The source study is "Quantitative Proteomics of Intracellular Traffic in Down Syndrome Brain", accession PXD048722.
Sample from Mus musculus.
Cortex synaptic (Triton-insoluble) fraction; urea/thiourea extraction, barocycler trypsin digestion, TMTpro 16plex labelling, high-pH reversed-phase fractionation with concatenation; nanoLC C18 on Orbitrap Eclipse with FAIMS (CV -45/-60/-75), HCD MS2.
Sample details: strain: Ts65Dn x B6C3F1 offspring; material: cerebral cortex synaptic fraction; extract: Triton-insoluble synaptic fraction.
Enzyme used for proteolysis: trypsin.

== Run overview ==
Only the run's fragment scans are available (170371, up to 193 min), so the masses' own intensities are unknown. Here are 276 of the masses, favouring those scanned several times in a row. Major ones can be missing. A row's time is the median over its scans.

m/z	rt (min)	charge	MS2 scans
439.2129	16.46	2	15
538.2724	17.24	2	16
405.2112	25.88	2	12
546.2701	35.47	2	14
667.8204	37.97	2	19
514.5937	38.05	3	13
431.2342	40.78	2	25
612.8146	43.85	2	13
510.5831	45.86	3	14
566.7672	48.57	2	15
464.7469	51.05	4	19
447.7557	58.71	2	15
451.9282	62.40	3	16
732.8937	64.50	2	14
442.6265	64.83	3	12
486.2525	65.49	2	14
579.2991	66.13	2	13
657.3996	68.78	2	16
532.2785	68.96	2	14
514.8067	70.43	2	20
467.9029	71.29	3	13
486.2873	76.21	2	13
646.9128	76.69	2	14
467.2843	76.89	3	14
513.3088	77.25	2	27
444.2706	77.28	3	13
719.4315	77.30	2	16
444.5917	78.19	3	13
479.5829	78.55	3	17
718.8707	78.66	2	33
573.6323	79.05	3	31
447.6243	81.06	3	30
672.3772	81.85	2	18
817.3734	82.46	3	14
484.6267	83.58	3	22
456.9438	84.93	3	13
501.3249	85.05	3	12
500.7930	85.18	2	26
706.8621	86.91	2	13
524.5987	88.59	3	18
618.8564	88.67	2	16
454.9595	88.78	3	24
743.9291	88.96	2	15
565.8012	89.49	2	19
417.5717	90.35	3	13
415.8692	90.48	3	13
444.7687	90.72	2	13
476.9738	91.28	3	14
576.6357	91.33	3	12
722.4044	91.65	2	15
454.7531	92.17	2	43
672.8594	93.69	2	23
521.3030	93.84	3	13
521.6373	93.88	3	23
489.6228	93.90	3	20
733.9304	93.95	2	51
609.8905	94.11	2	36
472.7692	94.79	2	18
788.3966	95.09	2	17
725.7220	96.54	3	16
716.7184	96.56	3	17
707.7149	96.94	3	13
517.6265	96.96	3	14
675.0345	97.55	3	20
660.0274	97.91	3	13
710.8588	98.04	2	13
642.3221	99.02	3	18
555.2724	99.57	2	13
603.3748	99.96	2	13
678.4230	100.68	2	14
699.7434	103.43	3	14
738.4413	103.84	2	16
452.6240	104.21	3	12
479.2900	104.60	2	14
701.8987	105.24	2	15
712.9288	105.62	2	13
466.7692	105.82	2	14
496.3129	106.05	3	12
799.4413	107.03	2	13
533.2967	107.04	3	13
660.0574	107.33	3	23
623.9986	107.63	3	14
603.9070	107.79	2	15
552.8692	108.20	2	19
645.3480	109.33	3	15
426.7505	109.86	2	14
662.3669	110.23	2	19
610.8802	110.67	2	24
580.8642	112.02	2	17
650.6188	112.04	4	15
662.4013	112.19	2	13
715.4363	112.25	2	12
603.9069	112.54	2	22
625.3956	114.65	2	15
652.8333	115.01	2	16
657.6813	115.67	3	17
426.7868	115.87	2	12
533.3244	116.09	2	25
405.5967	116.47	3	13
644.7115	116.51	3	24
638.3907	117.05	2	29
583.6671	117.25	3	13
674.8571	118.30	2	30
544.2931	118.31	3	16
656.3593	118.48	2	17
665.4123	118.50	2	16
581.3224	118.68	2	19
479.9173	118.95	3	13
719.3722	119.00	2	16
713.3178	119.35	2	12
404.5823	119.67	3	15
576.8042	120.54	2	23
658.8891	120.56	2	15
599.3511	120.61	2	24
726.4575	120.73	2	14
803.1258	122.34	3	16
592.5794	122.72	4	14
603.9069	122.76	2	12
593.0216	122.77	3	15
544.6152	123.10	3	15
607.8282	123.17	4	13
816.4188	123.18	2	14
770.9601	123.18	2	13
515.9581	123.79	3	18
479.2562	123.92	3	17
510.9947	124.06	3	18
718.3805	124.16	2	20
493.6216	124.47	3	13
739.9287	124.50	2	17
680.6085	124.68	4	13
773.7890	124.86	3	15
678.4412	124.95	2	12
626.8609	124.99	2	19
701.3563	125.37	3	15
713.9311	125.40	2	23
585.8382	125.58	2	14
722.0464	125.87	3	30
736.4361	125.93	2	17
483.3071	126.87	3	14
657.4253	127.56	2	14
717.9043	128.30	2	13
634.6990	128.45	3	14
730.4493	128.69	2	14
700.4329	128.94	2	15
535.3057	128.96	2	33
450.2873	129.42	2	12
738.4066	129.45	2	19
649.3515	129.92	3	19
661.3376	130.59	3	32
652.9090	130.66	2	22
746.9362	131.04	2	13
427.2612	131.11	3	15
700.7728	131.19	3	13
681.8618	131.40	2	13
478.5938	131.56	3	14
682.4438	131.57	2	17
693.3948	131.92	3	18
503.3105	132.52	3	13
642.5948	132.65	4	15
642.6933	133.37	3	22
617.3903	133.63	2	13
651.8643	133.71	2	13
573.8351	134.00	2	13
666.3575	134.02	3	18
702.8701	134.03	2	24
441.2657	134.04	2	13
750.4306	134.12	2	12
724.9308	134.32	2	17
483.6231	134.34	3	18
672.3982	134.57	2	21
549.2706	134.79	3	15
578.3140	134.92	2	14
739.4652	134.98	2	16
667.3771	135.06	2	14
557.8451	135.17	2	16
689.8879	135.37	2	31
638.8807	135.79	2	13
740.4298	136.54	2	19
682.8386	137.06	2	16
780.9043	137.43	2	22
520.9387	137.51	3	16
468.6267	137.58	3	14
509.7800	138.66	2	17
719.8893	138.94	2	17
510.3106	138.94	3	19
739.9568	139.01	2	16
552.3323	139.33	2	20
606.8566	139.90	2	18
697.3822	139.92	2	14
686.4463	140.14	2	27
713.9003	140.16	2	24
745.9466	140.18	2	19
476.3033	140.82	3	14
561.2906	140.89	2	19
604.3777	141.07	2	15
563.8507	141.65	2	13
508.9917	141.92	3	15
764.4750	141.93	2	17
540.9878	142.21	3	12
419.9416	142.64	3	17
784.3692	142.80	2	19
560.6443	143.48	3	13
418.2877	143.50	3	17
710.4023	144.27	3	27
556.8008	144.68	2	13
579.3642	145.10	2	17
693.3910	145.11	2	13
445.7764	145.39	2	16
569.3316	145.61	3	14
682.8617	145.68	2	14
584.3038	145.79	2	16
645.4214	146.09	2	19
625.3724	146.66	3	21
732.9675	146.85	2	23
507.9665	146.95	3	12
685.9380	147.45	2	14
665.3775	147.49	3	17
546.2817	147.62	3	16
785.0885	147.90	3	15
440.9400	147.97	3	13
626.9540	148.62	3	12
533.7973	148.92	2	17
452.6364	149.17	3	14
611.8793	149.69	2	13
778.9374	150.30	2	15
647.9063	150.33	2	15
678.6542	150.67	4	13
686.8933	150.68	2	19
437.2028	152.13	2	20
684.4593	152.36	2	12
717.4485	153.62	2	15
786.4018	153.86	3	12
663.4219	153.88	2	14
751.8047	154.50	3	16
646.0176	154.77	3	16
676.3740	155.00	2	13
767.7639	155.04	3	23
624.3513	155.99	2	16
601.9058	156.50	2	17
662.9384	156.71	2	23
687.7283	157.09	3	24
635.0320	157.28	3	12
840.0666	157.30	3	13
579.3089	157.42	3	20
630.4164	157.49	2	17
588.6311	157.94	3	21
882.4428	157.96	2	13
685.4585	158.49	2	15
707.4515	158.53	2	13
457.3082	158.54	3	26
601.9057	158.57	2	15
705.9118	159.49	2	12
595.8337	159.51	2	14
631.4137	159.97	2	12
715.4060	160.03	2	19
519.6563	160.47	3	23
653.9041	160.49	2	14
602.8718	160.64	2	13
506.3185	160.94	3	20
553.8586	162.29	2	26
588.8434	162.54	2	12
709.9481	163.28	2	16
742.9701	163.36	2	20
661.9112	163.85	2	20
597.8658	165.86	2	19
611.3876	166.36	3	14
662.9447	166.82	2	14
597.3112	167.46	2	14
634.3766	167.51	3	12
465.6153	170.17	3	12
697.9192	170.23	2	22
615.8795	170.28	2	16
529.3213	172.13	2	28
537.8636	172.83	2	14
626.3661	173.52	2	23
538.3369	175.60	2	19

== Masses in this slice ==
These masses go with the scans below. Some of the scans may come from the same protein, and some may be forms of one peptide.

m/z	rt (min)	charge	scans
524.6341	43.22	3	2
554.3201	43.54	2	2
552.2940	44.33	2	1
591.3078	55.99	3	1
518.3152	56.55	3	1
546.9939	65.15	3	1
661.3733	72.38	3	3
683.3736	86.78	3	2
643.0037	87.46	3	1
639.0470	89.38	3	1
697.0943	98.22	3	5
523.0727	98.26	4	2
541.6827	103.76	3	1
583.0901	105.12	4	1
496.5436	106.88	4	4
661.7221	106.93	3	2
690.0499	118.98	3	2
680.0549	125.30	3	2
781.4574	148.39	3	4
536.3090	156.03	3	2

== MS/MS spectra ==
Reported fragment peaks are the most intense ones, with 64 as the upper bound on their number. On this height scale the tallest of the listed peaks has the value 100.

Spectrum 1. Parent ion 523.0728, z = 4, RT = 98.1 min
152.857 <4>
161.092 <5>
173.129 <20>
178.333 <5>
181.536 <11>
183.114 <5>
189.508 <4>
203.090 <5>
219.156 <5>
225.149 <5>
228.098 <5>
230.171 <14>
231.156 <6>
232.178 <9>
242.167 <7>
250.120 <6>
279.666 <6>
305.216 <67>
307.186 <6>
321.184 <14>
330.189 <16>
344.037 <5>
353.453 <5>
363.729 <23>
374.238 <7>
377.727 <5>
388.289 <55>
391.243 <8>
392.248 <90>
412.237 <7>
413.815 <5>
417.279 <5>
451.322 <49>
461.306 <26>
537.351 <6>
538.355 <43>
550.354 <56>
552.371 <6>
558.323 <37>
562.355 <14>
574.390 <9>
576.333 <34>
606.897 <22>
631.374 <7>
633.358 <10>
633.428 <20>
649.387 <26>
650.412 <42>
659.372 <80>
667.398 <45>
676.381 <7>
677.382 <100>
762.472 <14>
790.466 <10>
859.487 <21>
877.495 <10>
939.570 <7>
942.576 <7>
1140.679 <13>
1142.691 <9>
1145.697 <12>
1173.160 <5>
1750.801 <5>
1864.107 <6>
Annotated peaks: 451.322: y1, 538.355: y2, 667.398: y3, 550.354: y4(2+), 606.897: y5(2+), 650.412: y6(2+), 392.248: b1, 576.333: b3, 677.382: b4, 790.466: b5, 877.495: b6, 649.387: y3-H2O, 558.323: b3-H2O, 659.372: b4-H2O, 859.487: b6-H2O, 461.306: a2, 762.472: a5, 562.355: int. K(tmtpro)E, 633.428: int. SLK(tmtpro), 305.216: tag ion
Match: (tmtpro)-SPSTISLK(tmtpro)ESK(tmtpro)
Certainty: confident
Protein: Protein piccolo (Pclo, Q9QYX7)

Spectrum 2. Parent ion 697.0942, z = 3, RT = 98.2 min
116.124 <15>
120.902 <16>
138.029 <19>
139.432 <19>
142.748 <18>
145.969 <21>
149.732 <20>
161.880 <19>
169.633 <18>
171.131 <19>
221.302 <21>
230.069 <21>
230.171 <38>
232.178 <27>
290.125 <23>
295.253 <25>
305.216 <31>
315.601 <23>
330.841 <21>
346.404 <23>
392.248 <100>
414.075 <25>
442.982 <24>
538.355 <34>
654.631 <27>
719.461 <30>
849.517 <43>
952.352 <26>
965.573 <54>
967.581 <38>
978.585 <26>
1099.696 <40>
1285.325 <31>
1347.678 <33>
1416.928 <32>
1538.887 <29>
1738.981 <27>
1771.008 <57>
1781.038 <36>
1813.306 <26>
Annotated peaks: 538.355: y2, 1099.696: y4, 849.517: y10(2+), 392.248: b1, 305.216: tag ion
Match: (tmtpro)-SPSTISLK(tmtpro)ESK(tmtpro)
Certainty: fairly confident
Protein: Protein piccolo (Pclo, Q9QYX7)

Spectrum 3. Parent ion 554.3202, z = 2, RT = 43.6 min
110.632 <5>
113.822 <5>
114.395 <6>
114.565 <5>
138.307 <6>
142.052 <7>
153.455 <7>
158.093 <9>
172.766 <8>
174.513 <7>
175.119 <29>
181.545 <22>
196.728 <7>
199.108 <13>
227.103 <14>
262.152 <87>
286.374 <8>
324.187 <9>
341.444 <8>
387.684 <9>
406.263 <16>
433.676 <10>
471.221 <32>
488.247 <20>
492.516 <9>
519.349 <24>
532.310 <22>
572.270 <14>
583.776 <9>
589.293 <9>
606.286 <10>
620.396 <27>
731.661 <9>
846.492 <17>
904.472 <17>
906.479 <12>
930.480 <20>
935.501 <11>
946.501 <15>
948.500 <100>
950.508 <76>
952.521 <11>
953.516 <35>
Annotated peaks: 175.119: y1, 262.152: y2, 488.247: y4, 589.293: y5, 406.263: b1, 519.349: b2, 620.396: b3, 846.492: b5, 158.093: y1-NH3, 471.221: y4-NH3, 572.270: y5-NH3
Match: (tmtpro)-TITPESR
Certainty: confident
Protein: Protein piccolo (Pclo, Q9QYX7)

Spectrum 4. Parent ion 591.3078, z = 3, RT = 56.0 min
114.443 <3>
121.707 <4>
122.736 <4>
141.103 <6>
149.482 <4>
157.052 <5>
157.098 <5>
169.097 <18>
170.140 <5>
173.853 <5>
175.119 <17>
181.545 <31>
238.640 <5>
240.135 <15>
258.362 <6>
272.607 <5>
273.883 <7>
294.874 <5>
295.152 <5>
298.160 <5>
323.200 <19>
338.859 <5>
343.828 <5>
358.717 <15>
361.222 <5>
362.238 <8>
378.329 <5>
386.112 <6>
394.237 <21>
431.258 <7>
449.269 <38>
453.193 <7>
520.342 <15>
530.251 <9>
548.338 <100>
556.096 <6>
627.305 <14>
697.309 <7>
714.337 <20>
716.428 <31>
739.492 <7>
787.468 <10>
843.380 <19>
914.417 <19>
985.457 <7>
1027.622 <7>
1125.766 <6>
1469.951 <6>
Annotated peaks: 175.119: y1, 530.251: y4, 627.305: y5, 714.337: y6, 843.380: y7, 914.417: y8, 985.457: y9, 362.238: b1, 449.269: b2, 548.338: b3, 716.428: b5, 787.468: b6, 295.152: y2-NH3, 697.309: y6-NH3, 431.258: b2-H2O, 520.342: a3, 141.103: int. PA-CO, 169.097: int. PA, 240.135: int. PAA, 453.193: int. PSMH
Match: (tmtpro)-GSVPAAAAESPSMHR
Certainty: confident
Protein: Protein piccolo (Pclo, Q9QYX7)

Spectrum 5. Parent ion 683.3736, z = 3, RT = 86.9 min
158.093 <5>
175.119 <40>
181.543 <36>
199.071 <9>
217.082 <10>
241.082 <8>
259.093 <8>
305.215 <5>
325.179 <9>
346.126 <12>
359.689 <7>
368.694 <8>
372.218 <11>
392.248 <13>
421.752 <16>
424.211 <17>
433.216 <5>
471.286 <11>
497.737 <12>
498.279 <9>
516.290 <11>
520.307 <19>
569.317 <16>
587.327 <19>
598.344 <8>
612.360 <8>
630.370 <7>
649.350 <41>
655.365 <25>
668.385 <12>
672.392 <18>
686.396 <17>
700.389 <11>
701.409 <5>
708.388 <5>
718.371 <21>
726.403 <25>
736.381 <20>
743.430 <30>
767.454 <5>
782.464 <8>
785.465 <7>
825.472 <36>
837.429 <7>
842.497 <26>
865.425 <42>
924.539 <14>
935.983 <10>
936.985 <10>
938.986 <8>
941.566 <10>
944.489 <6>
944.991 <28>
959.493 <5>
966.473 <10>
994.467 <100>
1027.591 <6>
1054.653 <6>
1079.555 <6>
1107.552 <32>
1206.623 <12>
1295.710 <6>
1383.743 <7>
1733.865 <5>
Annotated peaks: 175.119: y1, 672.392: y7, 743.430: y8, 372.218: y8(2+), 842.497: y9, 421.752: y9(2+), 941.566: y10, 471.286: y10(2+), 1054.653: y11, 700.389: y14(2+), 392.248: b1, 520.307: b2, 649.350: b3, 736.381: b4, 865.425: b5, 994.467: b6, 1107.552: b7, 1206.623: b8, 158.093: y1-NH3, 598.344: y6-NH3, 655.365: y7-NH3, 726.403: y8-NH3, 825.472: y9-NH3, 924.539: y10-NH3, 1295.710: y13-NH3, 718.371: b4-H2O, 708.388: a4, 837.429: a5, 966.473: a6, 1079.555: a7, 199.071: int. ES-H2O, 217.082: int. ES, 241.082: int. EE-H2O, 259.093: int. EE, 346.126: int. ESE, 305.215: tag ion
Match: (tmtpro)-SQESEELVVAGGGGLRR
Certainty: confident
Protein: Protein piccolo (Pclo, Q9QYX7)

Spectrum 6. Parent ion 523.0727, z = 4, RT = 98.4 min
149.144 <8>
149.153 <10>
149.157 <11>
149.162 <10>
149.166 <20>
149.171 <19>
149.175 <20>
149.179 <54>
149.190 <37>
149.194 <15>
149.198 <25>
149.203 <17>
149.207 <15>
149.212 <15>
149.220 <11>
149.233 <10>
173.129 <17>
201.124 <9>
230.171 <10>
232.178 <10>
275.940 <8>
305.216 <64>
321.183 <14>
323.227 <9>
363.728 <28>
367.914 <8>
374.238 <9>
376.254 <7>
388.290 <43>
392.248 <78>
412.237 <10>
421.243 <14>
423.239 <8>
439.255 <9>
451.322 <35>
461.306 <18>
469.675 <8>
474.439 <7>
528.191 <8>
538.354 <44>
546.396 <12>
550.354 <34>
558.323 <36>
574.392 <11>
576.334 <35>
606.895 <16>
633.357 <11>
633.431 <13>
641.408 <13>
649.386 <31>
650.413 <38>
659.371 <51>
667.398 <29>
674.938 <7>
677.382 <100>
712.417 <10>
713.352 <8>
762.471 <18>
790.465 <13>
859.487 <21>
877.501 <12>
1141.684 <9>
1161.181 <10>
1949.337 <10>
The same precursor as scan 1 and at about the same time. Recurring here: scan 1's b5, b6, y1, y2, y3, y4(2+), y5(2+) and y6(2+).
Annotated peaks: 451.322: y1, 538.354: y2, 667.398: y3, 550.354: y4(2+), 606.895: y5(2+), 650.413: y6(2+), 392.248: b1, 576.334: b3, 677.382: b4, 790.465: b5, 877.501: b6, 649.386: y3-H2O, 641.408: y6-H2O(2+), 558.323: b3-H2O, 659.371: b4-H2O, 859.487: b6-H2O, 461.306: a2, 762.471: a5, 173.129: int. IS-CO, 201.124: int. IS, 546.396: int. LK(tmtpro), 633.431: int. SLK(tmtpro), 305.216: tag ion
Match: (tmtpro)-SPSTISLK(tmtpro)ESK(tmtpro)
Certainty: confident
Protein: Protein piccolo (Pclo, Q9QYX7)

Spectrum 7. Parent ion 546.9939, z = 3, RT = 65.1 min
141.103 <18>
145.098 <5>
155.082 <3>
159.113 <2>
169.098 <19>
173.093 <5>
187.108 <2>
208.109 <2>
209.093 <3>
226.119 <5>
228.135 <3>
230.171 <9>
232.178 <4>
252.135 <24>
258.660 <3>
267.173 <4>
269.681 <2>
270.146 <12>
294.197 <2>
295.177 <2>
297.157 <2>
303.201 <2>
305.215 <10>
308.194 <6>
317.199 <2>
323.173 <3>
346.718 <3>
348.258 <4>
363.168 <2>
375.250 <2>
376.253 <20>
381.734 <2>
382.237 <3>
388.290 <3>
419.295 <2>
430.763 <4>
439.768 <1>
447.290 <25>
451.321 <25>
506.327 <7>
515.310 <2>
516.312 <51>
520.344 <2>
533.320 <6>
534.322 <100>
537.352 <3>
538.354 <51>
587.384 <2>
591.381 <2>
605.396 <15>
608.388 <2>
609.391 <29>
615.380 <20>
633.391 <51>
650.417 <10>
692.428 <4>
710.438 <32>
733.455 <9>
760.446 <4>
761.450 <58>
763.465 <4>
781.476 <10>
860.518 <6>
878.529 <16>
Annotated peaks: 451.321: y1, 538.354: y2, 269.681: y2(2+), 609.391: y3, 710.438: y4, 781.476: y5, 878.529: y6, 439.768: y6(2+), 376.253: b1, 447.290: b2, 534.322: b3, 633.391: b4, 761.450: b5, 520.344: y2-H2O, 591.381: y3-H2O, 692.428: y4-H2O, 346.718: y4-H2O(2+), 763.465: y5-H2O, 382.237: y5-H2O(2+), 860.518: y6-H2O, 430.763: y6-H2O(2+), 516.312: b3-H2O, 615.380: b4-H2O, 348.258: a1, 419.295: a2, 506.327: a3, 605.396: a4, 733.455: a5, 141.103: int. PA-CO, 145.098: int. AT-CO, 155.082: int. AT-H2O, 159.113: int. SV-CO, 169.098: int. PA, 173.093: int. AT, 187.108: int. SV, 226.119: int. QP, 228.135: int. VQ, 252.135: int. PAT-H2O, 270.146: int. PAT, 297.157: int. QPA, 305.215: tag ion
Match: (tmtpro)-AASVQPATASK(tmtpro)
Certainty: confident
Protein: Protein piccolo (Pclo, Q9QYX7)

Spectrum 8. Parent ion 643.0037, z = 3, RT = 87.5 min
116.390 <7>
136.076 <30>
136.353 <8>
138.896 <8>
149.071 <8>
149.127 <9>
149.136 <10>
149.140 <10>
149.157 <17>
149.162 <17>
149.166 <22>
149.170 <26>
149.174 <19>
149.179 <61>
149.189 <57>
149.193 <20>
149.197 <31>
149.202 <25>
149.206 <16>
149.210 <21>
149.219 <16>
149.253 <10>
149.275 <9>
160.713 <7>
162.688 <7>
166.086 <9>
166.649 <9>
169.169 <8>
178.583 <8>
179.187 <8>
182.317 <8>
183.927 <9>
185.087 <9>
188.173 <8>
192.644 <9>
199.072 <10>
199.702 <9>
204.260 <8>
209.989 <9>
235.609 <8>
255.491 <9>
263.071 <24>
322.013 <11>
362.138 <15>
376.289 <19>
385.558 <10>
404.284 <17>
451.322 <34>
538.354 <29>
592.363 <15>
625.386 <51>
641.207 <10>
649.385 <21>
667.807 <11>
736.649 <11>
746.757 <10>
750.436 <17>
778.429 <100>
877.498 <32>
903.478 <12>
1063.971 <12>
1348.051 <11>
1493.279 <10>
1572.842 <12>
Annotated peaks: 451.322: y1, 538.354: y2, 625.386: y3, 903.478: y5, 404.284: b1, 592.363: b3, 649.385: b4, 778.429: b5, 877.498: b6, 376.289: a1, 750.436: a5, 362.138: int. VM(ox)D, 136.076: Y immonium
Match: (tmtpro)-VSTGEVM(ox)DYSSK(tmtpro)
Certainty: confident
Protein: Protein piccolo (Pclo, Q9QYX7)

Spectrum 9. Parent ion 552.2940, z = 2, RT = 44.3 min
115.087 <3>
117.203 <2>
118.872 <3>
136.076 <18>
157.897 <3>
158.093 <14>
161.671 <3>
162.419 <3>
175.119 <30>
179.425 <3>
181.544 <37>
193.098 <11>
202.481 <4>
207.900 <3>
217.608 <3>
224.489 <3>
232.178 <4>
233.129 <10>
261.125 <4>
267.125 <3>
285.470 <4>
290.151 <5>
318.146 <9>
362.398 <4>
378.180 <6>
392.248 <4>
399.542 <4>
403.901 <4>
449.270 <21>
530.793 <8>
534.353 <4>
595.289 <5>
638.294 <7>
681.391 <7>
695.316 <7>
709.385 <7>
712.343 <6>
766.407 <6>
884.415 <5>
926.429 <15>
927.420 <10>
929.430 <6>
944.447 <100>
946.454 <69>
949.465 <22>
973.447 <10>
Annotated peaks: 175.119: y1, 712.343: y6, 392.248: b1, 449.270: b2, 709.385: b4, 766.407: b5, 158.093: y1-NH3, 378.180: y3-NH3, 638.294: y5-NH3, 695.316: y6-NH3, 681.391: a4, 318.146: int. GPY, 136.076: Y immonium
Match: (tmtpro)-SGPYGYR
Certainty: leaning
Protein: Protein piccolo (Pclo, Q9QYX7), if the peptide is right

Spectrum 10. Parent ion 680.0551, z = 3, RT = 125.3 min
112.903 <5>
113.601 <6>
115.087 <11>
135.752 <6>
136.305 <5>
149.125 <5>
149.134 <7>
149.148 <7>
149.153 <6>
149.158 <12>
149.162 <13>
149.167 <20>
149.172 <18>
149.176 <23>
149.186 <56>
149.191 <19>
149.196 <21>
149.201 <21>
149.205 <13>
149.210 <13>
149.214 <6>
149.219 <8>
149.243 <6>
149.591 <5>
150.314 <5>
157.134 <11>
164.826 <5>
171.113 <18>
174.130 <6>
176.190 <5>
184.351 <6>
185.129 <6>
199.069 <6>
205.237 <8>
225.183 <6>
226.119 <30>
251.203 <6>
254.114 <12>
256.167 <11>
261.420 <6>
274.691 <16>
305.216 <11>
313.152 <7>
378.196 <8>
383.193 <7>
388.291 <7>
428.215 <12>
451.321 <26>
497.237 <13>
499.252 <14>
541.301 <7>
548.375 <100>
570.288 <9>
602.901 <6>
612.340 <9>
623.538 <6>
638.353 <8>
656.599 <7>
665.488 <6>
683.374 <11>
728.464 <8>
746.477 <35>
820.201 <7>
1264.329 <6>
Annotated peaks: 451.321: y1, 548.375: y2, 274.691: y2(2+), 746.477: y4, 185.129: b2, 428.215: b5, 541.301: b6, 612.340: b7, 683.374: b8, 728.464: y4-H2O, 157.134: a2, 256.167: int. LAA, 313.152: int. SPQ, 497.237: int. PSSPQ, 305.216: tag ion
Match: ALGGELAAIPSSPQPTPK(tmtpro)
Certainty: fairly confident
Protein: Protein piccolo (Pclo, Q9QYX7)

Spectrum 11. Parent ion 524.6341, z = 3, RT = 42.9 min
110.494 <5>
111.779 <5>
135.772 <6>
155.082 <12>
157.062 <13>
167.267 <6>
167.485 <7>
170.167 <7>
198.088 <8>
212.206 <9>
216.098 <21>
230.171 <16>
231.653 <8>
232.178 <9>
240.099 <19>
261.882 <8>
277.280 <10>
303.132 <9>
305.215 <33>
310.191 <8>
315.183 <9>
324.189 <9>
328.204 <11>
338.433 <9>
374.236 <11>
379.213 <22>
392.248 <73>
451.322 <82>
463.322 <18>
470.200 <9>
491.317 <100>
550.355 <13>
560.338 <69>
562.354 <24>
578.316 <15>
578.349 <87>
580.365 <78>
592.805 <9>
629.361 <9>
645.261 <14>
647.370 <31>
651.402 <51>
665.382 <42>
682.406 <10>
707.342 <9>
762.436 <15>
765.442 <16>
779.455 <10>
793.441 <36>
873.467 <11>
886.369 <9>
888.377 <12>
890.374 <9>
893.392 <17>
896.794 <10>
Annotated peaks: 451.322: y1, 580.365: y2, 651.402: y3, 779.455: y4, 392.248: b1, 491.317: b2, 578.349: b3, 665.382: b4, 793.441: b5, 562.354: y2-H2O, 762.436: y4-NH3, 560.338: b3-H2O, 647.370: b4-H2O, 463.322: a2, 550.355: a3, 765.442: a5, 198.088: int. SQ-H2O, 216.098: int. SQ, 303.132: int. SSQ, 305.215: tag ion
Match: (tmtpro)-SVSSQQAEK(tmtpro)
Certainty: confident
Protein: Protein piccolo (Pclo, Q9QYX7)

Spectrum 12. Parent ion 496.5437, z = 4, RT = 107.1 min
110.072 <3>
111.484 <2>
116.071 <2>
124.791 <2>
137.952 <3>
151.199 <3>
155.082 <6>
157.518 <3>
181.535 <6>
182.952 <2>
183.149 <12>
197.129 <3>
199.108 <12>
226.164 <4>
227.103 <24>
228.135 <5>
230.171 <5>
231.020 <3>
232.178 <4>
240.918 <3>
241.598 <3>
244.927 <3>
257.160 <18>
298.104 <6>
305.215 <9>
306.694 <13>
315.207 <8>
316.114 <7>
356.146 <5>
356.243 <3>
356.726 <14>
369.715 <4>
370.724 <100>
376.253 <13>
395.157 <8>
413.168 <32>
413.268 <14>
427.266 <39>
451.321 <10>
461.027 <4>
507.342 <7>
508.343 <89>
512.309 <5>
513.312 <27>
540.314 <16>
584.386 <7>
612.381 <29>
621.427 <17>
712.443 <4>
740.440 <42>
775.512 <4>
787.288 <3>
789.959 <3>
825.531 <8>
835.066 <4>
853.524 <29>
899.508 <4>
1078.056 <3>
Annotated peaks: 451.321: y1, 226.164: y1(2+), 508.343: y2, 621.427: y3, 376.253: b1, 513.312: b2, 257.160: b2(2+), 612.381: b3, 306.694: b3(2+), 740.440: b4, 370.724: b4(2+), 853.524: b5, 427.266: b5(2+), 540.314: b7(2+), 584.386: a3, 712.443: a4, 825.531: a5, 155.082: int. GP, 199.108: int. PE-CO, 227.103: int. PE, 228.135: int. VQ, 298.104: int. EEG-H2O, 316.114: int. EEG, 356.146: int. PEE, 413.168: int. PEEG, 110.072: H immonium, 305.215: tag ion
Match: (tmtpro)-AHVQIPEEGPIGK(tmtpro)
Certainty: confident
Protein: Protein piccolo (Pclo, Q9QYX7)

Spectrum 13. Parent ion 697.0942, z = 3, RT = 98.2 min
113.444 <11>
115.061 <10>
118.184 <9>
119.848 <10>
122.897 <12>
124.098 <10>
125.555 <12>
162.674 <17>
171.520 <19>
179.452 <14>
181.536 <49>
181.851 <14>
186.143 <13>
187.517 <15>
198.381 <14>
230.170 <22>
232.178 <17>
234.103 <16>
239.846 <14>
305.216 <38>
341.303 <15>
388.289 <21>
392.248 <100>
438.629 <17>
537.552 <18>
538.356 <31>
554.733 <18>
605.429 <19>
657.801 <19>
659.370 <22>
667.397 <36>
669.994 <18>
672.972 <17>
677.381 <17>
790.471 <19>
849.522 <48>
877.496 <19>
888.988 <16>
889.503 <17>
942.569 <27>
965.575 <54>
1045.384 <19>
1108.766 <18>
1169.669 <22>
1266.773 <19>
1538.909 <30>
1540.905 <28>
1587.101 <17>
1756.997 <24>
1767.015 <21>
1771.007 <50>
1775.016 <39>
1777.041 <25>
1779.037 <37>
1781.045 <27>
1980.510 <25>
The same precursor as scan 2 and at about the same time. Recurring here: that scan's b1, y2 and y10(2+).
Annotated peaks: 538.356: y2, 667.397: y3, 849.522: y10(2+), 392.248: b1, 677.381: b4, 790.471: b5, 877.496: b6, 659.370: b4-H2O, 305.216: tag ion
Match: (tmtpro)-SPSTISLK(tmtpro)ESK(tmtpro)
Certainty: confident
Protein: Protein piccolo (Pclo, Q9QYX7)

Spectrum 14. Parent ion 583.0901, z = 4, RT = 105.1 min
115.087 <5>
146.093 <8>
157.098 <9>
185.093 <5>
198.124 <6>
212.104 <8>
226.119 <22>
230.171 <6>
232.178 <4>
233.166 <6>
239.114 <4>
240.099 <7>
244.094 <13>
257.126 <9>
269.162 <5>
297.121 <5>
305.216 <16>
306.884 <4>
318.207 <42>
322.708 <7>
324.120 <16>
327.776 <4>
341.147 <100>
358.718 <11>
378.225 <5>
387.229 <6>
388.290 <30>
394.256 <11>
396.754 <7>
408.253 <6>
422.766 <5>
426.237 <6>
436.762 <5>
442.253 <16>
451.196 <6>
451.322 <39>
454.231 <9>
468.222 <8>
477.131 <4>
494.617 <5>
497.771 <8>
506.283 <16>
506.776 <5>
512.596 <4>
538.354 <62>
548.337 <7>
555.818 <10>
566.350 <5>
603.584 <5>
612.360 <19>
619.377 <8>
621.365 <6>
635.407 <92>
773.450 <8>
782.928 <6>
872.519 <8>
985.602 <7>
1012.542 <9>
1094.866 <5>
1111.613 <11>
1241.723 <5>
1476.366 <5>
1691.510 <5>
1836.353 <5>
Annotated peaks: 451.322: y1, 538.354: y2, 635.407: y3, 318.207: y3(2+), 257.126: b2, 468.222: b5, 1241.723: b9, 621.365: b9(2+), 239.114: b2-H2O, 240.099: b2-NH3, 297.121: b3-NH3, 451.196: b5-NH3, 442.253: b6-NH3(2+), 1012.542: b7-NH3, 506.283: b7-H2O(2+), 506.776: b7-NH3(2+), 1111.613: b8-NH3, 555.818: b8-H2O(2+), 612.360: b9-H2O(2+), 782.928: b12-NH3(2+), 157.098: int. PS-CO, 185.093: int. PS, 198.124: int. PQ-CO, 212.104: int. GPG, 226.119: int. PQ, 244.094: int. QD, 341.147: int. PQD, 454.231: int. IPQD, 619.377: int. GK(tmtpro)E, 305.216: tag ion
Match: QQGPGK(tmtpro)EVIPQDIPSK(tmtpro)
Certainty: fairly confident
Protein: Protein piccolo (Pclo, Q9QYX7)

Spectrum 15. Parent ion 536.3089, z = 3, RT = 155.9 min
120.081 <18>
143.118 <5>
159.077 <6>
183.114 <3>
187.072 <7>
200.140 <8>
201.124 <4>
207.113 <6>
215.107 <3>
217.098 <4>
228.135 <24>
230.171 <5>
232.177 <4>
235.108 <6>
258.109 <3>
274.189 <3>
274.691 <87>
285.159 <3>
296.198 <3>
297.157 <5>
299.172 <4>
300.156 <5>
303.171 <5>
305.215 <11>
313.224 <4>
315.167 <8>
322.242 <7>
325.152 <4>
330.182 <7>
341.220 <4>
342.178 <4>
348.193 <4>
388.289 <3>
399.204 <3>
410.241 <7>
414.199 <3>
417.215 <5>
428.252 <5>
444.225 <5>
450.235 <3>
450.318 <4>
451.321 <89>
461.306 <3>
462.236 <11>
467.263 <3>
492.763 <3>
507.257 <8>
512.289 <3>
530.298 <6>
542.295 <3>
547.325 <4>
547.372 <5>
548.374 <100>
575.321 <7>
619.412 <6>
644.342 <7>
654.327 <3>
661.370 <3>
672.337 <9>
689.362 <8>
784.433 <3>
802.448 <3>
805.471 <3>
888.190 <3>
Annotated peaks: 451.321: y1, 548.374: y2, 274.691: y2(2+), 619.412: y3, 805.471: y5, 235.108: b2, 348.193: b3, 462.236: b4, 575.321: b5, 689.362: b7, 802.448: b8, 217.098: b2-H2O, 330.182: b3-H2O, 444.225: b4-H2O, 672.337: b7-NH3, 784.433: b8-H2O, 207.113: a2, 547.325: a5, 661.370: a7, 159.077: int. AD-CO, 183.114: int. SL-H2O, 187.072: int. AD, 200.140: int. LN-CO, 201.124: int. SL, 228.135: int. LN, 258.109: int. ADA, 297.157: int. SLN-H2O, 299.172: int. GGIA, 300.156: int. IAD, 315.167: int. SLN, 341.220: int. LNL, 342.178: int. NLGG, 428.252: int. SLNL, 120.081: F immonium, 305.215: tag ion
Match: FSLNLGGIADAPK(tmtpro)
Certainty: confident
Protein: Protein piccolo (Pclo, Q9QYX7)

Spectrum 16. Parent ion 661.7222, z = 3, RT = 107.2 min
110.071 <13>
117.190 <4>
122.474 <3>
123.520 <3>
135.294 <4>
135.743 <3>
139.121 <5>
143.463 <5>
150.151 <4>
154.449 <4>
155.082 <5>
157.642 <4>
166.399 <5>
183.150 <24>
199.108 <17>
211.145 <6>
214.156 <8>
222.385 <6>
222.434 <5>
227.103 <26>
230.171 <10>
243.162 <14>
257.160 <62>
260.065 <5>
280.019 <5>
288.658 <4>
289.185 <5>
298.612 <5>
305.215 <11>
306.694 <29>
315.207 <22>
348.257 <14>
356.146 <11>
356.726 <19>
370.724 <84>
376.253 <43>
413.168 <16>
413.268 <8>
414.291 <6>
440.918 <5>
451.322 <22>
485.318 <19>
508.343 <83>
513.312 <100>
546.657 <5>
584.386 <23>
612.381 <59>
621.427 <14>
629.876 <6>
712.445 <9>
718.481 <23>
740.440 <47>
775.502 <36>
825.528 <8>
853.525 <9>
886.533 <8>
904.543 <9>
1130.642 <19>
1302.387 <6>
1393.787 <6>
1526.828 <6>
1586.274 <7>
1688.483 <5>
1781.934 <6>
The same neutral mass as scan 12, at another charge and at about the same time. Recurring here: scan 12's b3, b3(2+), b4, b4(2+), b5, y1, y2 and y3.
Annotated peaks: 451.322: y1, 508.343: y2, 621.427: y3, 718.481: y4, 775.502: y5, 904.543: y6, 1130.642: y8, 376.253: b1, 513.312: b2, 257.160: b2(2+), 612.381: b3, 306.694: b3(2+), 740.440: b4, 370.724: b4(2+), 853.525: b5, 886.533: y6-H2O, 348.257: a1, 485.318: a2, 584.386: a3, 712.445: a4, 825.528: a5, 155.082: int. GP, 183.150: int. IP-CO, 199.108: int. PE-CO, 211.145: int. IP, 227.103: int. PE, 356.146: int. PEE, 413.168: int. PEEG, 110.071: H immonium, 305.215: tag ion
Match: (tmtpro)-AHVQIPEEGPIGK(tmtpro)
Certainty: confident
Protein: Protein piccolo (Pclo, Q9QYX7)

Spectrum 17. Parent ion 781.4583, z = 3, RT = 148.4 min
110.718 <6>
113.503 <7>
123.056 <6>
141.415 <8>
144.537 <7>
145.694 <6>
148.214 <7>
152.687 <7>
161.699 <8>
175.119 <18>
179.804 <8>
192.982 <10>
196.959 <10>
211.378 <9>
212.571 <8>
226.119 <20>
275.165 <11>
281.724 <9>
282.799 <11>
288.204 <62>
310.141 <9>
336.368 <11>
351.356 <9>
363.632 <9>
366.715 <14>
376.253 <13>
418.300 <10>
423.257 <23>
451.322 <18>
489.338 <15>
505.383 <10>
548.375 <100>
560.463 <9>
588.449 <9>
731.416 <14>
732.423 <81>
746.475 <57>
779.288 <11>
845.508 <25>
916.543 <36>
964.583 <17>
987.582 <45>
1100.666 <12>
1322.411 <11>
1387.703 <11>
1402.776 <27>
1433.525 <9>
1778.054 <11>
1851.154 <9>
Against scan 10, the neutral mass is about 304.21 Da heavier. Shared peaks include that scan's y1, y2 and y4. Shifted by that mass: that scan's b2 to 489.338, b5 to 732.423, b6 to 845.508, b7 to 916.543, b8 to 987.582.
Annotated peaks: 451.322: y1, 548.375: y2, 746.475: y4, 376.253: b1, 489.338: b2, 732.423: b5, 845.508: b6, 916.543: b7, 987.582: b8, 1100.666: b9, 226.119: int. PQ
Match: (tmtpro)-ALGGELAAIPSSPQPTPK(tmtpro)
Certainty: confident
Protein: Protein piccolo (Pclo, Q9QYX7)

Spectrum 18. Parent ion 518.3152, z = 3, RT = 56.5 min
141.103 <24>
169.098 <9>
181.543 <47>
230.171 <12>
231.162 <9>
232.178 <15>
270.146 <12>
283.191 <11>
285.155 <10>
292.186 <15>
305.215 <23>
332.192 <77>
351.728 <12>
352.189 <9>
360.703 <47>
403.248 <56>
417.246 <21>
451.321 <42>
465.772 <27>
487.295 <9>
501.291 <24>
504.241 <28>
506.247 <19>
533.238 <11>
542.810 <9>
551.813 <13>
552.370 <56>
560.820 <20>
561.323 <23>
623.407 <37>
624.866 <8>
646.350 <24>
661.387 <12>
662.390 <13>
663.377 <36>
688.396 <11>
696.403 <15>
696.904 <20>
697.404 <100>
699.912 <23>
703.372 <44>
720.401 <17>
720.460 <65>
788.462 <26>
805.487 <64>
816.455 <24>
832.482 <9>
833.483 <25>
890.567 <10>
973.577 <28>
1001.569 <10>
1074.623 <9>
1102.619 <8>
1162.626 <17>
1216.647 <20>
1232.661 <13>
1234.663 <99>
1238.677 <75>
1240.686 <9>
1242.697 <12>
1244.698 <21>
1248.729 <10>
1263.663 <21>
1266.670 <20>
Annotated peaks: 451.321: y1, 552.370: y2, 623.407: y3, 720.460: y4, 890.567: y6, 231.162: b1(2+), 663.377: b3, 332.192: b3(2+), 720.401: b4, 360.703: b4(2+), 833.483: b5, 417.246: b5(2+), 465.772: b6(2+), 1001.569: b7, 501.291: b7(2+), 1102.619: b8, 551.813: b8(2+), 351.728: y4-H2O(2+), 1074.623: y8-H2O, 646.350: b3-NH3, 703.372: b4-NH3, 352.189: b4-NH3(2+), 816.455: b5-NH3, 542.810: b8-H2O(2+), 805.487: a5, 973.577: a7, 270.146: int. PAT, 305.215: tag ion
Match: (tmtpro)-RSN(deam)GLPATK(tmtpro)
Certainty: fairly confident
Protein: Protein piccolo (Pclo, Q9QYX7)

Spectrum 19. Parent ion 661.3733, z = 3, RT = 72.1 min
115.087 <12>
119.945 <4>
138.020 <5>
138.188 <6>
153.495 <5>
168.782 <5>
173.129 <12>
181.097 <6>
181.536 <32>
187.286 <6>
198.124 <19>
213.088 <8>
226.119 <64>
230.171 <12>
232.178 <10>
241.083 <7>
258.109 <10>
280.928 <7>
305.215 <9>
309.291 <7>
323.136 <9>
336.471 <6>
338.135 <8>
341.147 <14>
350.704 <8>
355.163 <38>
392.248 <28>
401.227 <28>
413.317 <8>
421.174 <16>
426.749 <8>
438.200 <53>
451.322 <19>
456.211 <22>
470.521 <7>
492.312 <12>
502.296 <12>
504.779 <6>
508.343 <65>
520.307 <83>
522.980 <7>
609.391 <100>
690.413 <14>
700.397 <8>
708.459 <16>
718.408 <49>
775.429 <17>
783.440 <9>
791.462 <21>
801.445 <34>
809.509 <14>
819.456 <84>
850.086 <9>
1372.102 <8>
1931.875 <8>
Annotated peaks: 451.322: y1, 508.343: y2, 609.391: y3, 708.459: y4, 809.509: y5, 392.248: b1, 520.307: b2, 718.408: b4, 819.456: b5, 502.296: b2-H2O, 700.397: b4-H2O, 801.445: b5-H2O, 492.312: a2, 690.413: a4, 791.462: a5, 198.124: int. QP-CO, 226.119: int. QP, 258.109: int. QE, 355.163: int. PQE, 456.211: int. TPQE, 305.215: tag ion
Match: (tmtpro)-SQPTTPQETVTGK(tmtpro)
Certainty: confident
Protein: Protein piccolo (Pclo, Q9QYX7)

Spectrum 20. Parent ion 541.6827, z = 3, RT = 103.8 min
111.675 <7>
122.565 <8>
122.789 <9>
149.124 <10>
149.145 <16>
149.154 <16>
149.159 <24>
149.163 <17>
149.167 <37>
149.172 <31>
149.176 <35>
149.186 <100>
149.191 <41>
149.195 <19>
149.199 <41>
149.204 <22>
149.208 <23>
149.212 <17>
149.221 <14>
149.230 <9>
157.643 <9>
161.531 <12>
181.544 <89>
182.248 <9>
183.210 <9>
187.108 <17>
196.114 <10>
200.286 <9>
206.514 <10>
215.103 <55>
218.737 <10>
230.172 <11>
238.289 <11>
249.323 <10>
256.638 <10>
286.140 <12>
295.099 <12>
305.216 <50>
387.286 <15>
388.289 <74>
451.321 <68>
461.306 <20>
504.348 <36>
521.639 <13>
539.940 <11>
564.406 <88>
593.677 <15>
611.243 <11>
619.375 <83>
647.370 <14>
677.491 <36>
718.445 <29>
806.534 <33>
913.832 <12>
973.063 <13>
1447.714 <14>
Annotated peaks: 451.321: y1, 564.406: y2, 677.491: y3, 806.534: y4, 215.103: b2, 286.140: b3, 718.445: b4, 187.108: a2, 619.375: int. DAK(tmtpro), 305.216: tag ion
Match: VDAK(tmtpro)VEIIK(tmtpro)
Certainty: confident
Protein: Protein piccolo (Pclo, Q9QYX7)

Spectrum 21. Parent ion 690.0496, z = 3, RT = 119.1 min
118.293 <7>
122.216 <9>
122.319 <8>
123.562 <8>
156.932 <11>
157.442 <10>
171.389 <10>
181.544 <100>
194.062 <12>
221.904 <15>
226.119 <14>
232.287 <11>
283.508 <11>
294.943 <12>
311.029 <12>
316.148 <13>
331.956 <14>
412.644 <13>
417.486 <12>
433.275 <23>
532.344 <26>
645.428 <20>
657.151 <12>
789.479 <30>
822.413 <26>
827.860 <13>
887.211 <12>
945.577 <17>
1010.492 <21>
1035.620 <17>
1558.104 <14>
Annotated peaks: 822.413: y7, 1010.492: y9, 433.275: b1, 532.344: b2, 645.428: b3, 789.479: b5, 945.577: b7
Match: (tmtpro)-QVISGVGISTPQYSTAR
Certainty: fairly confident
Protein: Protein piccolo (Pclo, Q9QYX7)

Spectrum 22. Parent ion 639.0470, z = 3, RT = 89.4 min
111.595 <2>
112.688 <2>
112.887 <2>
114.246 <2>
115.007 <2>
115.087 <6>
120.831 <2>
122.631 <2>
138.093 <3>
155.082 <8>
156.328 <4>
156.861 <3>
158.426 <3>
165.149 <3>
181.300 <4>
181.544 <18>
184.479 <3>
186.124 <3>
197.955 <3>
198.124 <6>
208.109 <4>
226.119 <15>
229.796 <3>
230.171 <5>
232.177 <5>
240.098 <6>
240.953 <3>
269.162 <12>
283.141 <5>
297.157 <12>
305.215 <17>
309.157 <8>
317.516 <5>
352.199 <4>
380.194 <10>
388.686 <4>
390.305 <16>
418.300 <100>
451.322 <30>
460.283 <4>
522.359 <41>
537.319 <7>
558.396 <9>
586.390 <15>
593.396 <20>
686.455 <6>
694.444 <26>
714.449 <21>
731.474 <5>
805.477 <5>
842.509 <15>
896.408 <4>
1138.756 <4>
Annotated peaks: 451.322: y1, 522.359: y2, 593.396: y3, 694.444: y4, 460.283: y6(2+), 537.319: y8(2+), 418.300: b1, 586.390: b3, 714.449: b4, 842.509: b5, 805.477: y5-NH3, 390.305: a1, 558.396: a3, 686.455: a4, 155.082: int. PG, 198.124: int. QP-CO, 226.119: int. QP, 283.141: int. QPG, 297.157: int. PAQ, 380.194: int. QPGP, 305.215: tag ion
Match: (tmtpro)-LPAQQPGPQTAAK(tmtpro)
Certainty: confident
Protein: Protein piccolo (Pclo, Q9QYX7)

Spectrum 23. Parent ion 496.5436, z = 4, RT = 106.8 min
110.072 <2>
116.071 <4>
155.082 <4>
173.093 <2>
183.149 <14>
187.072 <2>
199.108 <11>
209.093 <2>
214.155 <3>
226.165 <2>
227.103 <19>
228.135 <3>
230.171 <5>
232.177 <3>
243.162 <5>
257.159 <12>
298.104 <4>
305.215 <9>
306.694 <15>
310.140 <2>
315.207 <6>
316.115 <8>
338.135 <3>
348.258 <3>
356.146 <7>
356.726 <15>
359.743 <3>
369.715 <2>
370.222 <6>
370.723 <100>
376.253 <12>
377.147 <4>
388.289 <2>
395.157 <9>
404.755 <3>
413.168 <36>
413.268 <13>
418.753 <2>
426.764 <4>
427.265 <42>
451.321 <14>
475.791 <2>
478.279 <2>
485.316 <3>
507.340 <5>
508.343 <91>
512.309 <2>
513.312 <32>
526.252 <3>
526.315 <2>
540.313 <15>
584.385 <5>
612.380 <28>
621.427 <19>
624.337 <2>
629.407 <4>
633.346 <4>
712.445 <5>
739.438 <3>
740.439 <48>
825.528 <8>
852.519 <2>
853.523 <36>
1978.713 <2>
Same precursor as scan 12 and at about the same time. The peaks in common include that scan's b4(2+), b5, b5(2+), b7(2+), y1, y1(2+), y2 and y3.
Annotated peaks: 451.321: y1, 226.165: y1(2+), 508.343: y2, 621.427: y3, 359.743: y4(2+), 376.253: b1, 513.312: b2, 257.159: b2(2+), 612.380: b3, 306.694: b3(2+), 740.439: b4, 370.723: b4(2+), 853.523: b5, 427.265: b5(2+), 475.791: b6(2+), 540.313: b7(2+), 633.346: b9(2+), 418.753: b5-NH3(2+), 624.337: b9-H2O(2+), 348.258: a1, 485.316: a2, 584.385: a3, 712.445: a4, 825.528: a5, 155.082: int. GP, 187.072: int. EG, 199.108: int. PE-CO, 209.093: int. PE-H2O, 227.103: int. PE, 228.135: int. VQ, 298.104: int. EEG-H2O, 316.115: int. EEG, 338.135: int. PEE-H2O, 356.146: int. PEE, 413.168: int. PEEG, 478.279: int. HVQI, 110.072: H immonium, 305.215: tag ion
Match: (tmtpro)-AHVQIPEEGPIGK(tmtpro)
Certainty: confident
Protein: Protein piccolo (Pclo, Q9QYX7)

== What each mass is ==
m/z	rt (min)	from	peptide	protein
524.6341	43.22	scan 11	(tmtpro)-SVSSQQAEK(tmtpro)	Pclo
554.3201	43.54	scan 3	(tmtpro)-TITPESR	Pclo
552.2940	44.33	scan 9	(tmtpro)-SGPYGYR (uncertain)	Pclo, if the peptide is right
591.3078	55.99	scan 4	(tmtpro)-GSVPAAAAESPSMHR	Pclo
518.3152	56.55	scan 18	(tmtpro)-RSN(deam)GLPATK(tmtpro)	Pclo
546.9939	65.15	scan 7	(tmtpro)-AASVQPATASK(tmtpro)	Pclo
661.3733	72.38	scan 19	(tmtpro)-SQPTTPQETVTGK(tmtpro)	Pclo
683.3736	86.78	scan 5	(tmtpro)-SQESEELVVAGGGGLRR	Pclo
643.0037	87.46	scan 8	(tmtpro)-VSTGEVM(ox)DYSSK(tmtpro)	Pclo
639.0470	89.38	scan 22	(tmtpro)-LPAQQPGPQTAAK(tmtpro)	Pclo
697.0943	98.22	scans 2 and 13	(tmtpro)-SPSTISLK(tmtpro)ESK(tmtpro)	Pclo
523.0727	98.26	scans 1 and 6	(tmtpro)-SPSTISLK(tmtpro)ESK(tmtpro)	Pclo
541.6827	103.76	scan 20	VDAK(tmtpro)VEIIK(tmtpro)	Pclo
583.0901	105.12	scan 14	QQGPGK(tmtpro)EVIPQDIPSK(tmtpro)	Pclo
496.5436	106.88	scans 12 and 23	(tmtpro)-AHVQIPEEGPIGK(tmtpro)	Pclo
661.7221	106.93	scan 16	(tmtpro)-AHVQIPEEGPIGK(tmtpro)	Pclo
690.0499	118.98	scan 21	(tmtpro)-QVISGVGISTPQYSTAR	Pclo
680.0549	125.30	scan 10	ALGGELAAIPSSPQPTPK(tmtpro)	Pclo
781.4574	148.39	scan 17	(tmtpro)-ALGGELAAIPSSPQPTPK(tmtpro)	Pclo
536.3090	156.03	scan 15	FSLNLGGIADAPK(tmtpro)	Pclo

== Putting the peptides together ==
- Scans 1, 2, 3, 4, 5, 6, 7, 8, 10, 11, 12, 13, 14, 15, 16, 17, 18, 19, 20, 21, 22 and 23: 16 peptides of Protein piccolo (Pclo, Q9QYX7). These scans cover residues 66-80, 126-136, 219-243, 355-367, 588-616, 843-868, 1204-1216, 1585-1601, 2184-2190, 2402-2410, 2959-2970, 2980-2996 and 3472-3480 of its 5068 residues. Scan 9 may belong here too.